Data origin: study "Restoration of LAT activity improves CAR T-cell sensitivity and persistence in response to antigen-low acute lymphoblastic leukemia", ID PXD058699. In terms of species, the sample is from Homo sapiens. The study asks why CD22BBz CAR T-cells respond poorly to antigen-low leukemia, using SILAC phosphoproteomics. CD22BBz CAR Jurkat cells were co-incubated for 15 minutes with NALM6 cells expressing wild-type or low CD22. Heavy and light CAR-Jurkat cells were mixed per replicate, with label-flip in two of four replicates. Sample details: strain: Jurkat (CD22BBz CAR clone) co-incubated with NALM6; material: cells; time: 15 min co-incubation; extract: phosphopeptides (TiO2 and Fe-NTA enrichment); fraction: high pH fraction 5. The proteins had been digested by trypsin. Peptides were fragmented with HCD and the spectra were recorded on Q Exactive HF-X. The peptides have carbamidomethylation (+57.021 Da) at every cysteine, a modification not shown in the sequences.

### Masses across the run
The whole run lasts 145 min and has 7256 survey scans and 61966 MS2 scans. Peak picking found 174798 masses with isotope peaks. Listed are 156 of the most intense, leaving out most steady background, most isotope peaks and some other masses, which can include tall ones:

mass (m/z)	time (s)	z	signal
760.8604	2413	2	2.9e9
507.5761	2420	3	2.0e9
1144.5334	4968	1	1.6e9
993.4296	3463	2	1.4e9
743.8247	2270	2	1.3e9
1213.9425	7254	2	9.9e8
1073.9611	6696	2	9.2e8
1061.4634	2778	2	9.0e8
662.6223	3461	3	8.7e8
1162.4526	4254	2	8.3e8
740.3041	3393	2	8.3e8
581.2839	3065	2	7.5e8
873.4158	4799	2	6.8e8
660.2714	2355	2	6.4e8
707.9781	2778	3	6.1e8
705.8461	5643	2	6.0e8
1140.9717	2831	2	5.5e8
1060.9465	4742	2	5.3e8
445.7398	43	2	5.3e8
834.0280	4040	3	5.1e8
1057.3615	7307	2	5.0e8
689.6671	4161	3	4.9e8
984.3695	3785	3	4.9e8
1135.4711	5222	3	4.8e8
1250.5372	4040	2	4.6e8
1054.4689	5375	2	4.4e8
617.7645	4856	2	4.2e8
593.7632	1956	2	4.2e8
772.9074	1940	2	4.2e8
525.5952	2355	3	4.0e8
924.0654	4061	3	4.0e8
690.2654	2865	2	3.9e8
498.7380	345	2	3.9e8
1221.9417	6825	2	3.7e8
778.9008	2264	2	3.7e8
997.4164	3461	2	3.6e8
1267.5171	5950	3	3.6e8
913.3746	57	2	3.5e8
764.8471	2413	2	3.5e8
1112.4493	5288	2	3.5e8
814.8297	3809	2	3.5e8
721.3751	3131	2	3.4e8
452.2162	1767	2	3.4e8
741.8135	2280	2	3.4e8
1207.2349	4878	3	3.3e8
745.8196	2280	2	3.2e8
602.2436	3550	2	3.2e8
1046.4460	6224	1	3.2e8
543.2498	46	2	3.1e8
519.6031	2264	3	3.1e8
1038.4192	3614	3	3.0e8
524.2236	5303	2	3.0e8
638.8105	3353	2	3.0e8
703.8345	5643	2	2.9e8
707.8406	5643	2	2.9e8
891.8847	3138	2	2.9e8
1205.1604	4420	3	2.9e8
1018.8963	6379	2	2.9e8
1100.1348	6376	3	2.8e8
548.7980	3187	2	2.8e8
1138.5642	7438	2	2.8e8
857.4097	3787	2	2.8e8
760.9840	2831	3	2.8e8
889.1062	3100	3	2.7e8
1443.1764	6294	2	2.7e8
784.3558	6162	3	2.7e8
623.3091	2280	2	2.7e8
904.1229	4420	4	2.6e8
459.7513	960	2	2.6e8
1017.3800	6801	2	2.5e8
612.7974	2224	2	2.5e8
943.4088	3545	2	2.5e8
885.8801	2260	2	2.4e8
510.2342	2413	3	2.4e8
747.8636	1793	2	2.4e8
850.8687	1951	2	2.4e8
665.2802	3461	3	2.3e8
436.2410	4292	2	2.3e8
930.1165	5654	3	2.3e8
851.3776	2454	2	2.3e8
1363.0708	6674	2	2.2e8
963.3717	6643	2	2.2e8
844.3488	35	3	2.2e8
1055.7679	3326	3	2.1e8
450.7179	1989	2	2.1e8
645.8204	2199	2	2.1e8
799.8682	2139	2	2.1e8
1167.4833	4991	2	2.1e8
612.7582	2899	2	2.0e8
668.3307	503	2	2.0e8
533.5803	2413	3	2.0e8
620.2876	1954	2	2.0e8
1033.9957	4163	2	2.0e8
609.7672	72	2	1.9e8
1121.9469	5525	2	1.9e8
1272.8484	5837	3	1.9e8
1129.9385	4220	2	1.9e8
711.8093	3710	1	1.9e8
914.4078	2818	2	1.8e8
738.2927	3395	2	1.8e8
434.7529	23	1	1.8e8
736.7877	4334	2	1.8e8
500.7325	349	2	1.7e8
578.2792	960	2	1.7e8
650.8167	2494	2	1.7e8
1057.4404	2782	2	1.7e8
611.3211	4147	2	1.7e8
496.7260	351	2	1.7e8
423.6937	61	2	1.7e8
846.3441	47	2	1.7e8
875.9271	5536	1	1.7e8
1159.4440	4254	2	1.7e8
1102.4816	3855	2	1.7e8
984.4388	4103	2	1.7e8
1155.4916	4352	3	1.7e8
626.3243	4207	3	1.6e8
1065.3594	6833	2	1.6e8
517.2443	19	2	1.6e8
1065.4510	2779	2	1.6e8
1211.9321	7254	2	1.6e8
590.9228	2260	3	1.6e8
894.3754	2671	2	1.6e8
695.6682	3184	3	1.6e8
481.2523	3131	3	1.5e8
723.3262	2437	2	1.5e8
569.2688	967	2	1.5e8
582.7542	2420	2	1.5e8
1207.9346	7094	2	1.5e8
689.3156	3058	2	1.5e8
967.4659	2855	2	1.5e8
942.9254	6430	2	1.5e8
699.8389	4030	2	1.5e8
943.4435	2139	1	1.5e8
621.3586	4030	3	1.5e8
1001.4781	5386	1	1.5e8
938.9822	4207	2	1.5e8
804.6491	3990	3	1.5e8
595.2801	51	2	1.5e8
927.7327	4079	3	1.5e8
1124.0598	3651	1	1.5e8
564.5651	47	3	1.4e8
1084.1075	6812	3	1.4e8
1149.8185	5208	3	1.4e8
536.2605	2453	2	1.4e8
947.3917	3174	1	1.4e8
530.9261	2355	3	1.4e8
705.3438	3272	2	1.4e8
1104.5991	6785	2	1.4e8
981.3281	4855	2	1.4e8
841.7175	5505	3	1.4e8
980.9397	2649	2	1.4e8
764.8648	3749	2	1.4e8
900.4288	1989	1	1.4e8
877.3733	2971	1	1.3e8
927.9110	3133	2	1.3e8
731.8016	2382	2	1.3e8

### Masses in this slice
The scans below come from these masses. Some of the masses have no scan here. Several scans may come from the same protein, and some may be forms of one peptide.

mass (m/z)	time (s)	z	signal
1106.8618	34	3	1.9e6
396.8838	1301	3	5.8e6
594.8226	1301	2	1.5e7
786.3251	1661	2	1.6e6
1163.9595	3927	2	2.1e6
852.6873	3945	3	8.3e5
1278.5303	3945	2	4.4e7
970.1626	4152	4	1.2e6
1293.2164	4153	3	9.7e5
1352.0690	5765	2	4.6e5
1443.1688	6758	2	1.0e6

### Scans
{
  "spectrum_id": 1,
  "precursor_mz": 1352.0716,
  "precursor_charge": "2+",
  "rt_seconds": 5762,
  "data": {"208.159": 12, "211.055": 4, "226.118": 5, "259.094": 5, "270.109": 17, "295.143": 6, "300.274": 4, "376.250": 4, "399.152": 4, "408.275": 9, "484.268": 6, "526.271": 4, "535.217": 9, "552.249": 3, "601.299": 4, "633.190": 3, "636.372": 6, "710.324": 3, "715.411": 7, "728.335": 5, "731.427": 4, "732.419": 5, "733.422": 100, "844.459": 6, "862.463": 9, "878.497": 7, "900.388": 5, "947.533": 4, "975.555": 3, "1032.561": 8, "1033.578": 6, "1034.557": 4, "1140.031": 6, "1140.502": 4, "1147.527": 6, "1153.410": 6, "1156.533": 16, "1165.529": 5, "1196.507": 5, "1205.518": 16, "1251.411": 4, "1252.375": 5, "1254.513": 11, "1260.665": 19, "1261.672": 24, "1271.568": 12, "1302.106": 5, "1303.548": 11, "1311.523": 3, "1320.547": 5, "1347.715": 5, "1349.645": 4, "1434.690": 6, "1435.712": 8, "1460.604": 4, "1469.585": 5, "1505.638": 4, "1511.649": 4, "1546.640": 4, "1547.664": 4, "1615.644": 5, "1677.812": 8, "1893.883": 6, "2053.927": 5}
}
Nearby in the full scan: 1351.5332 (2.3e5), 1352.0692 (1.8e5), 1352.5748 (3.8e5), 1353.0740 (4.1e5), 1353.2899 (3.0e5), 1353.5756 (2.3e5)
Fragment assignments: y2 +GK[Label:2H(4)] (208.159), y4 +SL (408.275), y6 +PM (636.372), y7 +P (733.422), y8 +E (862.463), y9 +L (975.555), y10 +G (1032.561), y12 +PM (1260.665), y13 +S (1347.715), b2 +EE (259.094), y7-H2O (715.411), y8-H2O (844.459), b5-H2O (633.190), b10-H2O (1251.411), b10-NH3 (1252.375), int(PPMSL) (526.271), y12 isotope (1261.672)
Best match: EES[Phospho]PQCSENQSSPMGLEPPMSLGK[Label:2H(4)]
Estimated confidence: 80%
Not ruled out: something else [20%]
From: Isoform 3 of Ligand-dependent corepressor (LCOR, Q96JN0-3), if the peptide is right

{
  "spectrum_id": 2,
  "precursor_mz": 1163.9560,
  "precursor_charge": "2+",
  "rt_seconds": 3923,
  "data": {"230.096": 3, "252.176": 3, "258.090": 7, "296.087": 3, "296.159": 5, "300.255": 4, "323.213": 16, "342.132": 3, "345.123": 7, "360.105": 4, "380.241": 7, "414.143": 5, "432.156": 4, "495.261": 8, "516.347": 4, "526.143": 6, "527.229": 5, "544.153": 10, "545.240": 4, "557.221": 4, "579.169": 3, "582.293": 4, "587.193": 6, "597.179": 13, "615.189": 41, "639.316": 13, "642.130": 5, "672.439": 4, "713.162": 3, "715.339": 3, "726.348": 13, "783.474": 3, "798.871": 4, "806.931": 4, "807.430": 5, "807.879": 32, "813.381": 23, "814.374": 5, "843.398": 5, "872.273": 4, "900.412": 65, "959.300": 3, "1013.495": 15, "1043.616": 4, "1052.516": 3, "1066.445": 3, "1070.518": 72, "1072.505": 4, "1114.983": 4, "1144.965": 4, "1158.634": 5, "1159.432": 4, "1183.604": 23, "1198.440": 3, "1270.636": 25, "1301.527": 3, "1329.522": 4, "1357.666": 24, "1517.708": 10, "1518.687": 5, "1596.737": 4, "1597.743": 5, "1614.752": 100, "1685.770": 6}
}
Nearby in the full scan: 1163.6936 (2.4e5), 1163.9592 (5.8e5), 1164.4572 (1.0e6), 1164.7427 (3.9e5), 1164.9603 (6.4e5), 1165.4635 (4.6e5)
Fragment assignments: y2 +AR[Label:13C(6)] (252.176), y3 +A (323.213), y5 +GD (495.261), y6 +S (582.293), y7 +G (639.316), y8 +S (726.348), y9 +S (813.381), y10 +S (900.412), y11 +L (1013.495), y12 +G (1070.518), y13 +L (1183.604), y14 +S (1270.636), y15 +S (1357.666), y16 +C (1517.708), y17 +P (1614.752), y17 2+ (807.879), y18 2+ +A (843.398), b3 +DDE (360.105), b5 +S[Phospho]D (642.130), b6 +A (713.162), y12-H2O (1052.516), y17-H2O (1596.737), y17-H2O 2+ (798.871), b5-H3PO4 (544.153), b6-H3PO4 (615.189), b8-H3PO4 (872.273), b9-H3PO4 (959.300), b11-H3PO4 (1159.432), b13-H3PO4 (1329.522), int(PC-CO) (230.096), int(PC) (258.090), int(PCS) (345.123), int(PCSS) (432.156), int(PCSSL) (545.240), y17-H2O isotope (1597.743)
Best match: DDES[Phospho]DAPCSSLGLSSSGSGDAAR[Label:13C(6)]
Estimated confidence: 99%
Not ruled out: none
From: Isoform 3 of Ligand-dependent corepressor (LCOR, Q96JN0-3)

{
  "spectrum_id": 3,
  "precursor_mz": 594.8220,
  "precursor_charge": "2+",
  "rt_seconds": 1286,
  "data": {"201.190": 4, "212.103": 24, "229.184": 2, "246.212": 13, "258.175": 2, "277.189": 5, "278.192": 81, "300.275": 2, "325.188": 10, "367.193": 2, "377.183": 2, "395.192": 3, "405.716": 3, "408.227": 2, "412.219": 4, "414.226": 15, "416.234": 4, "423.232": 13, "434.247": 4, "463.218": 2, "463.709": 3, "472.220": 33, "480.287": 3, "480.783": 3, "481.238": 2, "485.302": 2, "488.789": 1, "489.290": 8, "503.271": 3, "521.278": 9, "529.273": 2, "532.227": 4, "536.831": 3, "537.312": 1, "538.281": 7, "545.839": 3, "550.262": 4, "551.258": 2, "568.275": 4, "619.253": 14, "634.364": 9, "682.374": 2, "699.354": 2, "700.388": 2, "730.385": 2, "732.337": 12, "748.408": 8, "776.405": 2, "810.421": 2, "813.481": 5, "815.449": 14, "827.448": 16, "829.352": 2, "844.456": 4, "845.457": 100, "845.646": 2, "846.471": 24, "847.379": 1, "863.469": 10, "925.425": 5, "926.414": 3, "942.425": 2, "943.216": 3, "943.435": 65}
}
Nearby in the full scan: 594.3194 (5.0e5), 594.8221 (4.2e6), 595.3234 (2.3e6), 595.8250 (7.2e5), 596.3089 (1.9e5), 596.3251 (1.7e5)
Fragment assignments: y2 +PR[Label:13C(6)] (278.192), y4 +SS[Phospho] (532.227), y5 +S (619.253), y6 +L (732.337), y8 +PN (943.435), y8 2+ (472.220), y9 2+ +K[Label:2H(4)] (538.281), b2 +IK[Label:2H(4)] (246.212), y4-H3PO4 (434.247), y5-H3PO4 (521.278), y6-H3PO4 (634.364), y7-H3PO4 (748.408), y7-NH3 (829.352), y8-H3PO4 (845.457), y8-H2O (925.425), y8-NH3 (926.414), y8-H3PO4 2+ (423.232), y8-H2O 2+ (463.218), y8-NH3 2+ (463.709), y9-H3PO4 2+ (489.290), y9-H2O 2+ (529.273), b2-NH3 (229.184), b5-NH3 2+ (277.189), b8-H3PO4 (813.481), parent-H3PO4 2+ (545.839), int(PN) (212.103), int(PNL) (325.188), int(PNLS) (412.219)
Best match: IK[Label:2H(4)]PNLSSS[Phospho]PR[Label:13C(6)]
Estimated confidence: 95%
Not ruled out: none
From: Isoform 3 of Ligand-dependent corepressor (LCOR, Q96JN0-3)

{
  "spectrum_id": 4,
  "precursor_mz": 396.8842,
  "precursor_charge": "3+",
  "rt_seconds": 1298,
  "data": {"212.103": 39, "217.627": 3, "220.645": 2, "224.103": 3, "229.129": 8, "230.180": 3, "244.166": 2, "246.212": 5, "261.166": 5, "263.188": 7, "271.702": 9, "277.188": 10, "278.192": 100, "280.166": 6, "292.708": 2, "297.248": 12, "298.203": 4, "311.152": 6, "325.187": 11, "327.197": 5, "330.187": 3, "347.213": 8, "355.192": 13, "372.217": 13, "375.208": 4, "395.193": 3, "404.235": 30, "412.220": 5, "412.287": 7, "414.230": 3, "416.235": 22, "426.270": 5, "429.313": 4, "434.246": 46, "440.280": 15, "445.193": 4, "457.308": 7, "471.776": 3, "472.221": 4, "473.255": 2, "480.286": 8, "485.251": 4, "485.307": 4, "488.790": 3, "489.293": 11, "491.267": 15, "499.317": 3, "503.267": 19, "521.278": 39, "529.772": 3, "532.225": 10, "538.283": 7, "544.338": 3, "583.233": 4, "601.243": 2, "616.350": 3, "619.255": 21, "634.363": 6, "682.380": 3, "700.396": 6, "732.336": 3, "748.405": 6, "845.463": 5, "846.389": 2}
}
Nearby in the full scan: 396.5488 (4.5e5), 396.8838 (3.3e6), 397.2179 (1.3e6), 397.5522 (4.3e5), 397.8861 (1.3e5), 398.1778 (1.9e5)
Same neutral mass as scan 3, in a different charge state and at about the same time. The peaks in common include scan 3's b2, y2, y4, y5, y6, y8 2+ and y9 2+.
Fragment assignments: y2 +PR[Label:13C(6)] (278.192), y3 +S[Phospho] (445.193), y4 +S (532.225), y5 +S (619.255), y6 +L (732.336), y7 +N (846.389), y8 2+ +P (472.221), y9 2+ +K[Label:2H(4)] (538.283), b2 +IK[Label:2H(4)] (246.212), b4 +PN (457.308), y2-NH3 (261.166), y3-H3PO4 (347.213), y4-H3PO4 (434.246), y4-H3PO4 2+ (217.627), y5-H3PO4 (521.278), y5-H2O (601.243), y6-H3PO4 (634.363), y7-H3PO4 (748.405), y8-H3PO4 (845.463), y9-H3PO4 2+ (489.293), y9-NH3 2+ (529.772), b4-NH3 (440.280), b4-NH3 2+ (220.645), b5-NH3 2+ (277.188), a4 (429.313), int(PN) (212.103), int(K[Label:2H(4)]P) (230.180), int(PNL) (325.187), int(PNLS) (412.220)
Best match: IK[Label:2H(4)]PNLSSS[Phospho]PR[Label:13C(6)]
Estimated confidence: 99%
Not ruled out: none
From: Isoform 3 of Ligand-dependent corepressor (LCOR, Q96JN0-3)

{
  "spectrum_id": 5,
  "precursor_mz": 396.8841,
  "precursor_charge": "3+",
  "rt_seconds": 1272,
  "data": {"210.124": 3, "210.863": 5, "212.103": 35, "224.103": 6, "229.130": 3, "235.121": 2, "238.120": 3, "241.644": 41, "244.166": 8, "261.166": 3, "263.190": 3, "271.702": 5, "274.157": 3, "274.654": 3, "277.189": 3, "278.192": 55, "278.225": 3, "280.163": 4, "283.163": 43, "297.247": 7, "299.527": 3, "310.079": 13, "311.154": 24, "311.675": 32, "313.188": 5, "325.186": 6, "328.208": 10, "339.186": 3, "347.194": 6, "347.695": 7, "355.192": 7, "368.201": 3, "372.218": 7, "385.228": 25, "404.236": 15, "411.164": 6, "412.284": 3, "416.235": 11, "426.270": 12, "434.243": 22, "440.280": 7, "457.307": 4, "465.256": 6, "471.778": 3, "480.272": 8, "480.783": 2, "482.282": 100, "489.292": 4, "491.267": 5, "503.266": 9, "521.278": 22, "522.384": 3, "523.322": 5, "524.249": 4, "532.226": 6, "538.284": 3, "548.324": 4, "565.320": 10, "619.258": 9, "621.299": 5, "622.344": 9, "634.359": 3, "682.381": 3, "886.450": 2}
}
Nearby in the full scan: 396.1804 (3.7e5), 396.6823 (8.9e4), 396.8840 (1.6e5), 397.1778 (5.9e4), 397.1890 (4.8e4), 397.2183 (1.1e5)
Same precursor as scan 4 and at about the same time. The peaks in common include scan 4's b4, y2, y4, y5 and y9 2+.
Fragment assignments: y2 +PR[Label:13C(6)] (278.192), y4 +SS[Phospho] (532.226), y5 +S (619.258), y9 2+ (538.284), b4 (457.307), y2-NH3 (261.166), y4-H3PO4 (434.243), y5-H3PO4 (521.278), y6-H3PO4 (634.359), y9-H3PO4 2+ (489.292), b4-NH3 (440.280), b5-NH3 2+ (277.189), int(PNL) (325.186)
Best match: IK[Label:2H(4)]PNLSSS[Phospho]PR[Label:13C(6)]
Estimated confidence: 75%
Not ruled out: IK[Label:2H(4)]PNLSS[Phospho]SPR[Label:13C(6)] [25%]
Same sequence; the site is what is uncertain.
From: Isoform 3 of Ligand-dependent corepressor (LCOR, Q96JN0-3)

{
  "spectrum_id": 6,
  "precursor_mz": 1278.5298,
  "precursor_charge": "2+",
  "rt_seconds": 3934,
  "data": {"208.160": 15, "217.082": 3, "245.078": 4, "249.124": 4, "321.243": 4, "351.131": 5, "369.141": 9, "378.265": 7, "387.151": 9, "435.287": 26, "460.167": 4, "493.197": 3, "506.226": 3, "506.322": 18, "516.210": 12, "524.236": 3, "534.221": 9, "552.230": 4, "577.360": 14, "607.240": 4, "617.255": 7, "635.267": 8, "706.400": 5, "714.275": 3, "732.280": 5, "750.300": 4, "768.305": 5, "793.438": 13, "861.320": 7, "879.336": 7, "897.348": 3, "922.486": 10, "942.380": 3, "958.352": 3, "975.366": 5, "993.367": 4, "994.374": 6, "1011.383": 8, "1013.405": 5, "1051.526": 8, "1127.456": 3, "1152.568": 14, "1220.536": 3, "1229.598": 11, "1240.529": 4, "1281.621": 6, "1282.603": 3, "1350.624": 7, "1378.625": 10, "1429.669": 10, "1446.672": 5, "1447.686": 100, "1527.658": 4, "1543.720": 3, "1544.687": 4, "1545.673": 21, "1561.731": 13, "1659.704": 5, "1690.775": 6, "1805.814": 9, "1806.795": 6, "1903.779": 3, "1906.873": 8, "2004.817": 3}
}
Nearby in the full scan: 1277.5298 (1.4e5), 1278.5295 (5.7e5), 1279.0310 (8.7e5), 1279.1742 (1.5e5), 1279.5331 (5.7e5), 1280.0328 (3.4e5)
Fragment assignments: y2 +GK[Label:2H(4)] (208.160), y3 +I (321.243), y4 +G (378.265), y5 +G (435.287), y6 +A (506.322), y7 +A (577.360), y8 +E (706.400), y9 +S (793.438), y10 +E (922.486), y11 +E (1051.526), y12 +T (1152.568), y13 +E (1281.621), y15 +PS[Phospho] (1545.673), y16 +N (1659.704), y18 +DE (1903.779), y19 +T (2004.817), b2 +ES (217.082), b5 +STF (552.230), b7 +TD (768.305), b8 +E (897.348), b9 +N (1011.383), y14-H3PO4 (1350.624), y15-H3PO4 (1447.686), y15-H2O (1527.658), y16-H3PO4 (1561.731), y17-H3PO4 (1690.775), y18-H3PO4 (1805.814), b4-H2O (387.151), b5-H2O (534.221), b6-H2O (635.267), b7-H2O (750.300), b8-H2O (879.336), b9-H2O (993.367), b9-NH3 (994.374), a5 (524.236), int(DE) (245.078), int(TF) (249.124), int(TDEN) (460.167)
Best match: ESSTFTDENPS[Phospho]ETEESEAAGGIGK[Label:2H(4)]
Estimated confidence: 99%
Not ruled out: none
From: Isoform 3 of Ligand-dependent corepressor (LCOR, Q96JN0-3)

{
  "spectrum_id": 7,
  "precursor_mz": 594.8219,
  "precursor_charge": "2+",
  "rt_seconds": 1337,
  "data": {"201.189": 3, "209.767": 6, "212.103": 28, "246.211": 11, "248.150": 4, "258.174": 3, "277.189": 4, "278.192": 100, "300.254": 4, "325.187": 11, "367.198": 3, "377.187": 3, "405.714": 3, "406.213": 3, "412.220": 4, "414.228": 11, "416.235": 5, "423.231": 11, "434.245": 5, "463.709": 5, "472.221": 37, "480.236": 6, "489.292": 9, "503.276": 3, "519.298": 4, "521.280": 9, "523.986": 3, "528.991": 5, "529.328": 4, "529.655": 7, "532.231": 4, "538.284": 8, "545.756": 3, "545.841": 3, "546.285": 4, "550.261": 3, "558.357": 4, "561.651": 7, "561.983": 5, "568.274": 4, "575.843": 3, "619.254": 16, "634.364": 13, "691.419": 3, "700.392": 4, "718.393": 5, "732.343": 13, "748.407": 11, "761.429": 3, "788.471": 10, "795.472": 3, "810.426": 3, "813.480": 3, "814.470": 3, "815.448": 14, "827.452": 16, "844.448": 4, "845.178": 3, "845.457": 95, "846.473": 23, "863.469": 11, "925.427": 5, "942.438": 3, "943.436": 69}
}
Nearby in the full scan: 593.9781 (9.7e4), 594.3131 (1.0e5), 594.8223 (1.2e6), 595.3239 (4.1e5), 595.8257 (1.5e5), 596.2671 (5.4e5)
The same precursor as scan 3. The peaks in common include that scan's b2, y2, y5, y6, y8, y8 2+ and y9 2+.
Fragment assignments: y2 +PR[Label:13C(6)] (278.192), y5 +SSS[Phospho] (619.254), y6 +L (732.343), y8 +PN (943.436), y8 2+ (472.221), y9 2+ +K[Label:2H(4)] (538.284), b2 +IK[Label:2H(4)] (246.211), y4-H3PO4 (434.245), y5-H3PO4 (521.280), y6-H3PO4 (634.364), y7-H3PO4 (748.407), y8-H3PO4 (845.457), y8-H2O (925.427), y8-H3PO4 2+ (423.231), y8-NH3 2+ (463.709), y9-H3PO4 2+ (489.292), b5-NH3 2+ (277.189), b8-H3PO4 (813.480), parent-H3PO4 2+ (545.841), int(PN) (212.103), int(PNL) (325.187), int(PNLS) (412.220)
Best match: IK[Label:2H(4)]PNLSSS[Phospho]PR[Label:13C(6)]
Estimated confidence: 95%
Not ruled out: none
From: Isoform 3 of Ligand-dependent corepressor (LCOR, Q96JN0-3)

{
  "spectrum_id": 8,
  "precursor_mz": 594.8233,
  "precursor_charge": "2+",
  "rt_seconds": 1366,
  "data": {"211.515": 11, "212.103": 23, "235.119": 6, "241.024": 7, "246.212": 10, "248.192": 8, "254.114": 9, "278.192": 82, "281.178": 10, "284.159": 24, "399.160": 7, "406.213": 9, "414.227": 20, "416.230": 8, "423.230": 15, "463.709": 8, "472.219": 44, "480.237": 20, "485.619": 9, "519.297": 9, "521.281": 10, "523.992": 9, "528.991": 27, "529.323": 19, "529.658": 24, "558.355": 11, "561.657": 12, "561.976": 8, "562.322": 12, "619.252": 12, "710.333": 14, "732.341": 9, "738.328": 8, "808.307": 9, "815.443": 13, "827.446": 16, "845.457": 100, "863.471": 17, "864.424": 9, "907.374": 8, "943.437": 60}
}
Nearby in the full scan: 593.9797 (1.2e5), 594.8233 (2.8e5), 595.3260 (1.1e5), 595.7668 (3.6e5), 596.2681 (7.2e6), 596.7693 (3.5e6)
Same neutral mass as scan 4, in a different charge state. Shared peaks include scan 4's b2, y2, y5, y6 and y8 2+.
Fragment assignments: y2 +PR[Label:13C(6)] (278.192), y5 +SSS[Phospho] (619.252), y6 +L (732.341), y8 +PN (943.437), y8 2+ (472.219), b2 +IK[Label:2H(4)] (246.212), y5-H3PO4 (521.281), y8-H3PO4 (845.457), y8-H3PO4 2+ (423.230), y8-NH3 2+ (463.709), int(PN) (212.103)
Best match: IK[Label:2H(4)]PNLSSS[Phospho]PR[Label:13C(6)]
Estimated confidence: 60%
Not ruled out: something else [40%]
From: Isoform 3 of Ligand-dependent corepressor (LCOR, Q96JN0-3), if the peptide is right

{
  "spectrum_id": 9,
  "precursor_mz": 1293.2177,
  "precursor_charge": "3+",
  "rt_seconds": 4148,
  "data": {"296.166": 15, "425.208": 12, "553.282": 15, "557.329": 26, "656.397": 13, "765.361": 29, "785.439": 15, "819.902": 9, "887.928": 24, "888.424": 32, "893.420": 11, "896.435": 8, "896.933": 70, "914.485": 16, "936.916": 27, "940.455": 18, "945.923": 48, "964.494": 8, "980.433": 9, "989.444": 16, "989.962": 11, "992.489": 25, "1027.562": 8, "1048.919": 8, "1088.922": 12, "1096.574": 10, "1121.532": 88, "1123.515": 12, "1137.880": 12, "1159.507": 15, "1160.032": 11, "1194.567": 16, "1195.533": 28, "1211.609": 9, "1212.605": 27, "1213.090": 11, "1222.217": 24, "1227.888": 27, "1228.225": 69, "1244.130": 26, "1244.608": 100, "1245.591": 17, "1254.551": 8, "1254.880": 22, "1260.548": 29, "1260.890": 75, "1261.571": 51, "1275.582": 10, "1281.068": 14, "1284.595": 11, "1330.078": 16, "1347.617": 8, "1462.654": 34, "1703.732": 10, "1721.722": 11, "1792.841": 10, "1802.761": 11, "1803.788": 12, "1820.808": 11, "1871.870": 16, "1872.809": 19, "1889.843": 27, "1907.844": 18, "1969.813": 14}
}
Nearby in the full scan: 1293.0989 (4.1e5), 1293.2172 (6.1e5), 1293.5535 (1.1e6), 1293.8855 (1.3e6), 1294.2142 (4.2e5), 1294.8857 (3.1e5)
Fragment assignments: y2 +DR[Label:13C(6)] (296.166), y3 +E (425.208), y4 +K[Label:2H(4)] (557.329), y5 +V (656.397), y6 +E (785.439), y7 +E (914.485), y8 +I (1027.562), y9 +S[Phospho] (1194.567), y16 2+ (945.923), b4 (553.282), b6 +PD (765.361), b7 +Q (893.420), b8 +V (992.489), b9 +E (1121.532), b11 +PE (1347.617), b12 +D (1462.654), b15 +GSD (1721.722), b16 +V (1820.808), y10-H3PO4 (1211.609), y14-H3PO4 2+ (819.902), y16-H2O (1872.809), y16-H3PO4 2+ (896.933), y16-H2O 2+ (936.916), y17-H3PO4 2+ (980.433), y21-H3PO4 2+ (1159.507), y24-H3PO4 2+ (1330.078), b15-H2O (1703.732), b16-NH3 (1803.788), a8 (964.494), parent-H3PO4 3+ (1260.548), parent-H3PO4 3+ isotope (1260.890)
Best match: FR[Label:13C(6)]ENPDQVEPEDGSDVS[Phospho]PGPNSEDS[Phospho]IEEVK[Label:2H(4)]EDR[Label:13C(6)]
Estimated confidence: 95%
Not ruled out: none
From: Isoform 3 of Ligand-dependent corepressor (LCOR, Q96JN0-3)

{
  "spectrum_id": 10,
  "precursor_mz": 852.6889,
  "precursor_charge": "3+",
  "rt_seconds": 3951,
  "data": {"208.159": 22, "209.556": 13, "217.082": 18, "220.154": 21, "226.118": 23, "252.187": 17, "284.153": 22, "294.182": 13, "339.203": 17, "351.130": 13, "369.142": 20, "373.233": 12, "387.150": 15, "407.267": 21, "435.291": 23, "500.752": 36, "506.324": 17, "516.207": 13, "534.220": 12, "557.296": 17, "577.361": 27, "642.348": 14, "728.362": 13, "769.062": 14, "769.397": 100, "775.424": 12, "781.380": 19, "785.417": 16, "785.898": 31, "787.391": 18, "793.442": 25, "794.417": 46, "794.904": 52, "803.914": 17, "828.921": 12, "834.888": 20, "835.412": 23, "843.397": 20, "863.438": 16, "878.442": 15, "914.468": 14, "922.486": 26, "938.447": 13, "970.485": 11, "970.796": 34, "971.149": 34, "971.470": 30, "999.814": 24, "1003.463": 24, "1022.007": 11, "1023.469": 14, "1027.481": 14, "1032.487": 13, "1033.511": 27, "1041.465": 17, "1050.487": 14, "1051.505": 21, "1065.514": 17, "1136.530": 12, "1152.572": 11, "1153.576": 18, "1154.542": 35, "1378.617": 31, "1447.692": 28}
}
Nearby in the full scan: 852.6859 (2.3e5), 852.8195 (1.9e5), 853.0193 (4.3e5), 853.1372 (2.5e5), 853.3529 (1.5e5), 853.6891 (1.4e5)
Same neutral mass as scan 6, in a different charge state and at about the same time. Shared peaks include that scan's b2, y2, y5, y6, y7, y9, y10 and y12.
Fragment assignments: y2 +GK[Label:2H(4)] (208.159), y5 +GGI (435.291), y6 +A (506.324), y7 +A (577.361), y9 +SE (793.442), y10 +E (922.486), y12 +TE (1152.572), b2 +ES (217.082), y9-H2O (775.424), y11-H2O (1033.511), y15-H3PO4 (1447.692), y16-H3PO4 2+ (781.380), b4-H2O (387.150), b5-H2O (534.220)
Best match: ESSTFTDENPS[Phospho]ETEESEAAGGIGK[Label:2H(4)]
Estimated confidence: 55%
Not ruled out: ESS[Phospho]TFTDENPSETEESEAAGGIGK[Label:2H(4)] [25%]; ESST[Phospho]FTDENPSETEESEAAGGIGK[Label:2H(4)] [10%]; ESSTFT[Phospho]DENPSETEESEAAGGIGK[Label:2H(4)] [5%]
Same sequence; the site is what is uncertain.
From: Isoform 3 of Ligand-dependent corepressor (LCOR, Q96JN0-3)

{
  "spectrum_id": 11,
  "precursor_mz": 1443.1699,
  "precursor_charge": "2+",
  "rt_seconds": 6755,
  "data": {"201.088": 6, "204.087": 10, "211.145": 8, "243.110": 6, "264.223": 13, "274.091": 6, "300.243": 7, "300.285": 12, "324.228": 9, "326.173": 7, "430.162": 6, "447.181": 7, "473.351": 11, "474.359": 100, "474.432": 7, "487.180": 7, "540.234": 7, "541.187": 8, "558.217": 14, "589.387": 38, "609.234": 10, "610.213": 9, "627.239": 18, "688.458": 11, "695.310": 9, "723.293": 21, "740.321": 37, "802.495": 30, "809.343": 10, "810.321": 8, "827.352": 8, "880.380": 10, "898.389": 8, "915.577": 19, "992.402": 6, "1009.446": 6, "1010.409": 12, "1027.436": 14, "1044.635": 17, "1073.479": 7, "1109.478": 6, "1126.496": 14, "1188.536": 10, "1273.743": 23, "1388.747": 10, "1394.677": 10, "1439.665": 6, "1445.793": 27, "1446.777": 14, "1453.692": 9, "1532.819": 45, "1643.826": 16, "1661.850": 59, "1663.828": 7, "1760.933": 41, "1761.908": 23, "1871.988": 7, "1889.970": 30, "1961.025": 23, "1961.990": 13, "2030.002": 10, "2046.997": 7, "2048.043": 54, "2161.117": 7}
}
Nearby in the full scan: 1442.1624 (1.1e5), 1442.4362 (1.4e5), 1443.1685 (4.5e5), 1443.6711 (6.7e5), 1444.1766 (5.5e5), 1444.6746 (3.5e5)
Fragment assignments: y2 +LK[Label:2H(4)] (264.223), y4 +PL (474.359), y5 +D (589.387), y6 +V (688.458), y7 +N (802.495), y8 +L (915.577), y9 +E (1044.635), y11 +TQ (1273.743), y12 +D (1388.747), y13 +G (1445.793), y14 +S (1532.819), y15 +E (1661.850), y16 +V (1760.933), y17 +E (1889.970), y18 +A (1961.025), y19 +S (2048.043), y20 +I (2161.117), b2 +AE (201.088), b4 +DN (430.162), b5 +Q (558.217), y15-H2O (1643.826), y17-H2O (1871.988), y19-H2O (2030.002), b5-NH3 (541.187), b6-H3PO4 (627.239), b7-H3PO4 (740.321), b8-H3PO4 (827.352), b9-H3PO4 (898.389), b10-H3PO4 (1027.436), b11-H3PO4 (1126.496), int(PL) (211.145), int(NQ) (243.110), int(PLL) (324.228), int(DPL) (326.173), int(EDNQ) (487.180)
Best match: AEDNQS[Phospho]ISAEVESGDTQELNVDPLLK[Label:2H(4)]
Estimated confidence: 99%
Not ruled out: none
From: Isoform 3 of Ligand-dependent corepressor (LCOR, Q96JN0-3)

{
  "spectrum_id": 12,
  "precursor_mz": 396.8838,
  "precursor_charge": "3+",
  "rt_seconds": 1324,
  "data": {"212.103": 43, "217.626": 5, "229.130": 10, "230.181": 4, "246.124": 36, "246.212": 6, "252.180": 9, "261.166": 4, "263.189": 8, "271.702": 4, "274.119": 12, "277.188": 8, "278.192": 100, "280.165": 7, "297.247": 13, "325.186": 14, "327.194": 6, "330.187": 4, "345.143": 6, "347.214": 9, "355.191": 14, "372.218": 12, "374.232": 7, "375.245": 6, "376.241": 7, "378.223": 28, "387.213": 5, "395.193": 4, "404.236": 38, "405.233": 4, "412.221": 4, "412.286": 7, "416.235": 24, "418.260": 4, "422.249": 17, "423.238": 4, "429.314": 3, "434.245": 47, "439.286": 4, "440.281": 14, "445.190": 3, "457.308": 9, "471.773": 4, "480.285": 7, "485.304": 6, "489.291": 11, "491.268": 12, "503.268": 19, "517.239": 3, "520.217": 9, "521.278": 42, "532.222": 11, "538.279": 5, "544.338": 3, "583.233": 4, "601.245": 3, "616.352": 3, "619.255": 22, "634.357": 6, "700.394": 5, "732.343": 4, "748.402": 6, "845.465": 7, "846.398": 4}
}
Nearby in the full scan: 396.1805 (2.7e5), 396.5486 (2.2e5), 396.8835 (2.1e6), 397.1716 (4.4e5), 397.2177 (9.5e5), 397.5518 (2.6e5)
The same neutral mass as scan 3, at another charge. Shared peaks include that scan's b2, y2, y4, y5, y6 and y9 2+.
Fragment assignments: y2 +PR[Label:13C(6)] (278.192), y3 +S[Phospho] (445.190), y4 +S (532.222), y5 +S (619.255), y6 +L (732.343), y9 2+ +K[Label:2H(4)]PN (538.279), b2 +IK[Label:2H(4)] (246.212), b4 +PN (457.308), y2-NH3 (261.166), y3-H3PO4 (347.214), y4-H3PO4 (434.245), y4-H3PO4 2+ (217.626), y5-H3PO4 (521.278), y5-H2O (601.245), y6-H3PO4 (634.357), y7-H3PO4 (748.402), y8-H3PO4 (845.465), y9-H3PO4 2+ (489.291), b4-NH3 (440.281), b5-NH3 2+ (277.188), a4 (429.314), int(PN) (212.103), int(K[Label:2H(4)]P) (230.181), int(PNL) (325.186), int(PNLS) (412.221)
Best match: IK[Label:2H(4)]PNLSSS[Phospho]PR[Label:13C(6)]
Estimated confidence: 99%
Not ruled out: none
From: Isoform 3 of Ligand-dependent corepressor (LCOR, Q96JN0-3)

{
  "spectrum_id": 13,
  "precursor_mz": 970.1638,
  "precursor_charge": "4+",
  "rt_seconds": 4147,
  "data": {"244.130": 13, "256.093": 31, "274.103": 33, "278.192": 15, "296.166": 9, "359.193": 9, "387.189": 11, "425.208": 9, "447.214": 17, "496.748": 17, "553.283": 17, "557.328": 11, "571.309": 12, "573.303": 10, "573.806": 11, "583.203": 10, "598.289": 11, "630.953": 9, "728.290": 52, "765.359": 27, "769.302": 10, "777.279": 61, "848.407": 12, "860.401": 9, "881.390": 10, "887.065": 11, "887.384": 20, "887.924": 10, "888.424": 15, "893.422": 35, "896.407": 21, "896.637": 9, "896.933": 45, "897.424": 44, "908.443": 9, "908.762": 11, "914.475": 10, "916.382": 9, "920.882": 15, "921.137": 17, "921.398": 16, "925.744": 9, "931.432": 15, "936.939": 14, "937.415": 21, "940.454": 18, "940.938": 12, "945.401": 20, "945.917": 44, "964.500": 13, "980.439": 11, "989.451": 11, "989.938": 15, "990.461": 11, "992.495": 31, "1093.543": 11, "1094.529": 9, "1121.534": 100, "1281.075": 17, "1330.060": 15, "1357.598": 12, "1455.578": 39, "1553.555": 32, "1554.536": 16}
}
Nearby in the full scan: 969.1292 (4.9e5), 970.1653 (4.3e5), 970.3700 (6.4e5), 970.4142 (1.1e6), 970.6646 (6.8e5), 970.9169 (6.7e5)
Fragment assignments: y2 +DR[Label:13C(6)] (296.166), y3 +E (425.208), y4 +K[Label:2H(4)] (557.328), y7 +EEV (914.475), y16 2+ (945.917), y16 3+ (630.953), b4 (553.283), b6 +PD (765.359), b7 +Q (893.422), b7 2+ (447.214), b8 +V (992.495), b8 2+ (496.748), b9 +E (1121.534), y15-H3PO4 2+ (848.407), y16-H3PO4 2+ (896.933), y16-NH3 2+ (937.415), y17-H3PO4 2+ (980.439), y24-H3PO4 2+ (1330.060), a8 (964.500), a9 (1093.543)
Best match: FR[Label:13C(6)]ENPDQVEPEDGSDVS[Phospho]PGPNS[Phospho]EDSIEEVK[Label:2H(4)]EDR[Label:13C(6)]
Estimated confidence: 30%
Not ruled out: FR[Label:13C(6)]ENPDQVEPEDGS[Phospho]DVSPGPNS[Phospho]EDSIEEVK[Label:2H(4)]EDR[Label:13C(6)] [25%]; FR[Label:13C(6)]ENPDQVEPEDGSDVS[Phospho]PGPNSEDS[Phospho]IEEVK[Label:2H(4)]EDR[Label:13C(6)] [20%]; FR[Label:13C(6)]ENPDQVEPEDGS[Phospho]DVSPGPNSEDS[Phospho]IEEVK[Label:2H(4)]EDR[Label:13C(6)] [15%]
Same sequence; the site is what is uncertain.
From: Isoform 3 of Ligand-dependent corepressor (LCOR, Q96JN0-3)

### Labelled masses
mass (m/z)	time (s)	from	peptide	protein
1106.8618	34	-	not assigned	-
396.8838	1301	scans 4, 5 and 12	IK[Label:2H(4)]PNLSSS[Phospho]PR[Label:13C(6)]	LCOR
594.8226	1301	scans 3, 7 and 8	IK[Label:2H(4)]PNLSSS[Phospho]PR[Label:13C(6)]	LCOR
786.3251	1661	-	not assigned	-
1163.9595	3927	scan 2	DDES[Phospho]DAPCSSLGLSSSGSGDAAR[Label:13C(6)]	LCOR
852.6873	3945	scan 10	ESSTFTDENPS[Phospho]ETEESEAAGGIGK[Label:2H(4)] (site uncertain)	LCOR
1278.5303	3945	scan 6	ESSTFTDENPS[Phospho]ETEESEAAGGIGK[Label:2H(4)]	LCOR
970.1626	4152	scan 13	FR[Label:13C(6)]ENPDQVEPEDGSDVS[Phospho]PGPNS[Phospho]EDSIEEVK[Label:2H(4)]EDR[Label:13C(6)] (site uncertain)	LCOR
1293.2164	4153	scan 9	FR[Label:13C(6)]ENPDQVEPEDGSDVS[Phospho]PGPNSEDS[Phospho]IEEVK[Label:2H(4)]EDR[Label:13C(6)]	LCOR
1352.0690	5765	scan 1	EES[Phospho]PQCSENQSSPMGLEPPMSLGK[Label:2H(4)] (uncertain)	LCOR, if the peptide is right
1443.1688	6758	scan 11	AEDNQS[Phospho]ISAEVESGDTQELNVDPLLK[Label:2H(4)]	LCOR

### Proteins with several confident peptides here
- Scans 2, 3, 4, 5, 6, 7, 9, 10, 11, 12 and 13: 5 peptides of Isoform 3 of Ligand-dependent corepressor (LCOR, Q96JN0-3). These scans cover residues 598-607, 723-772, 1003-1025 and 1261-1293 of its 1557 residues. Scans 1 and 8 may belong here too.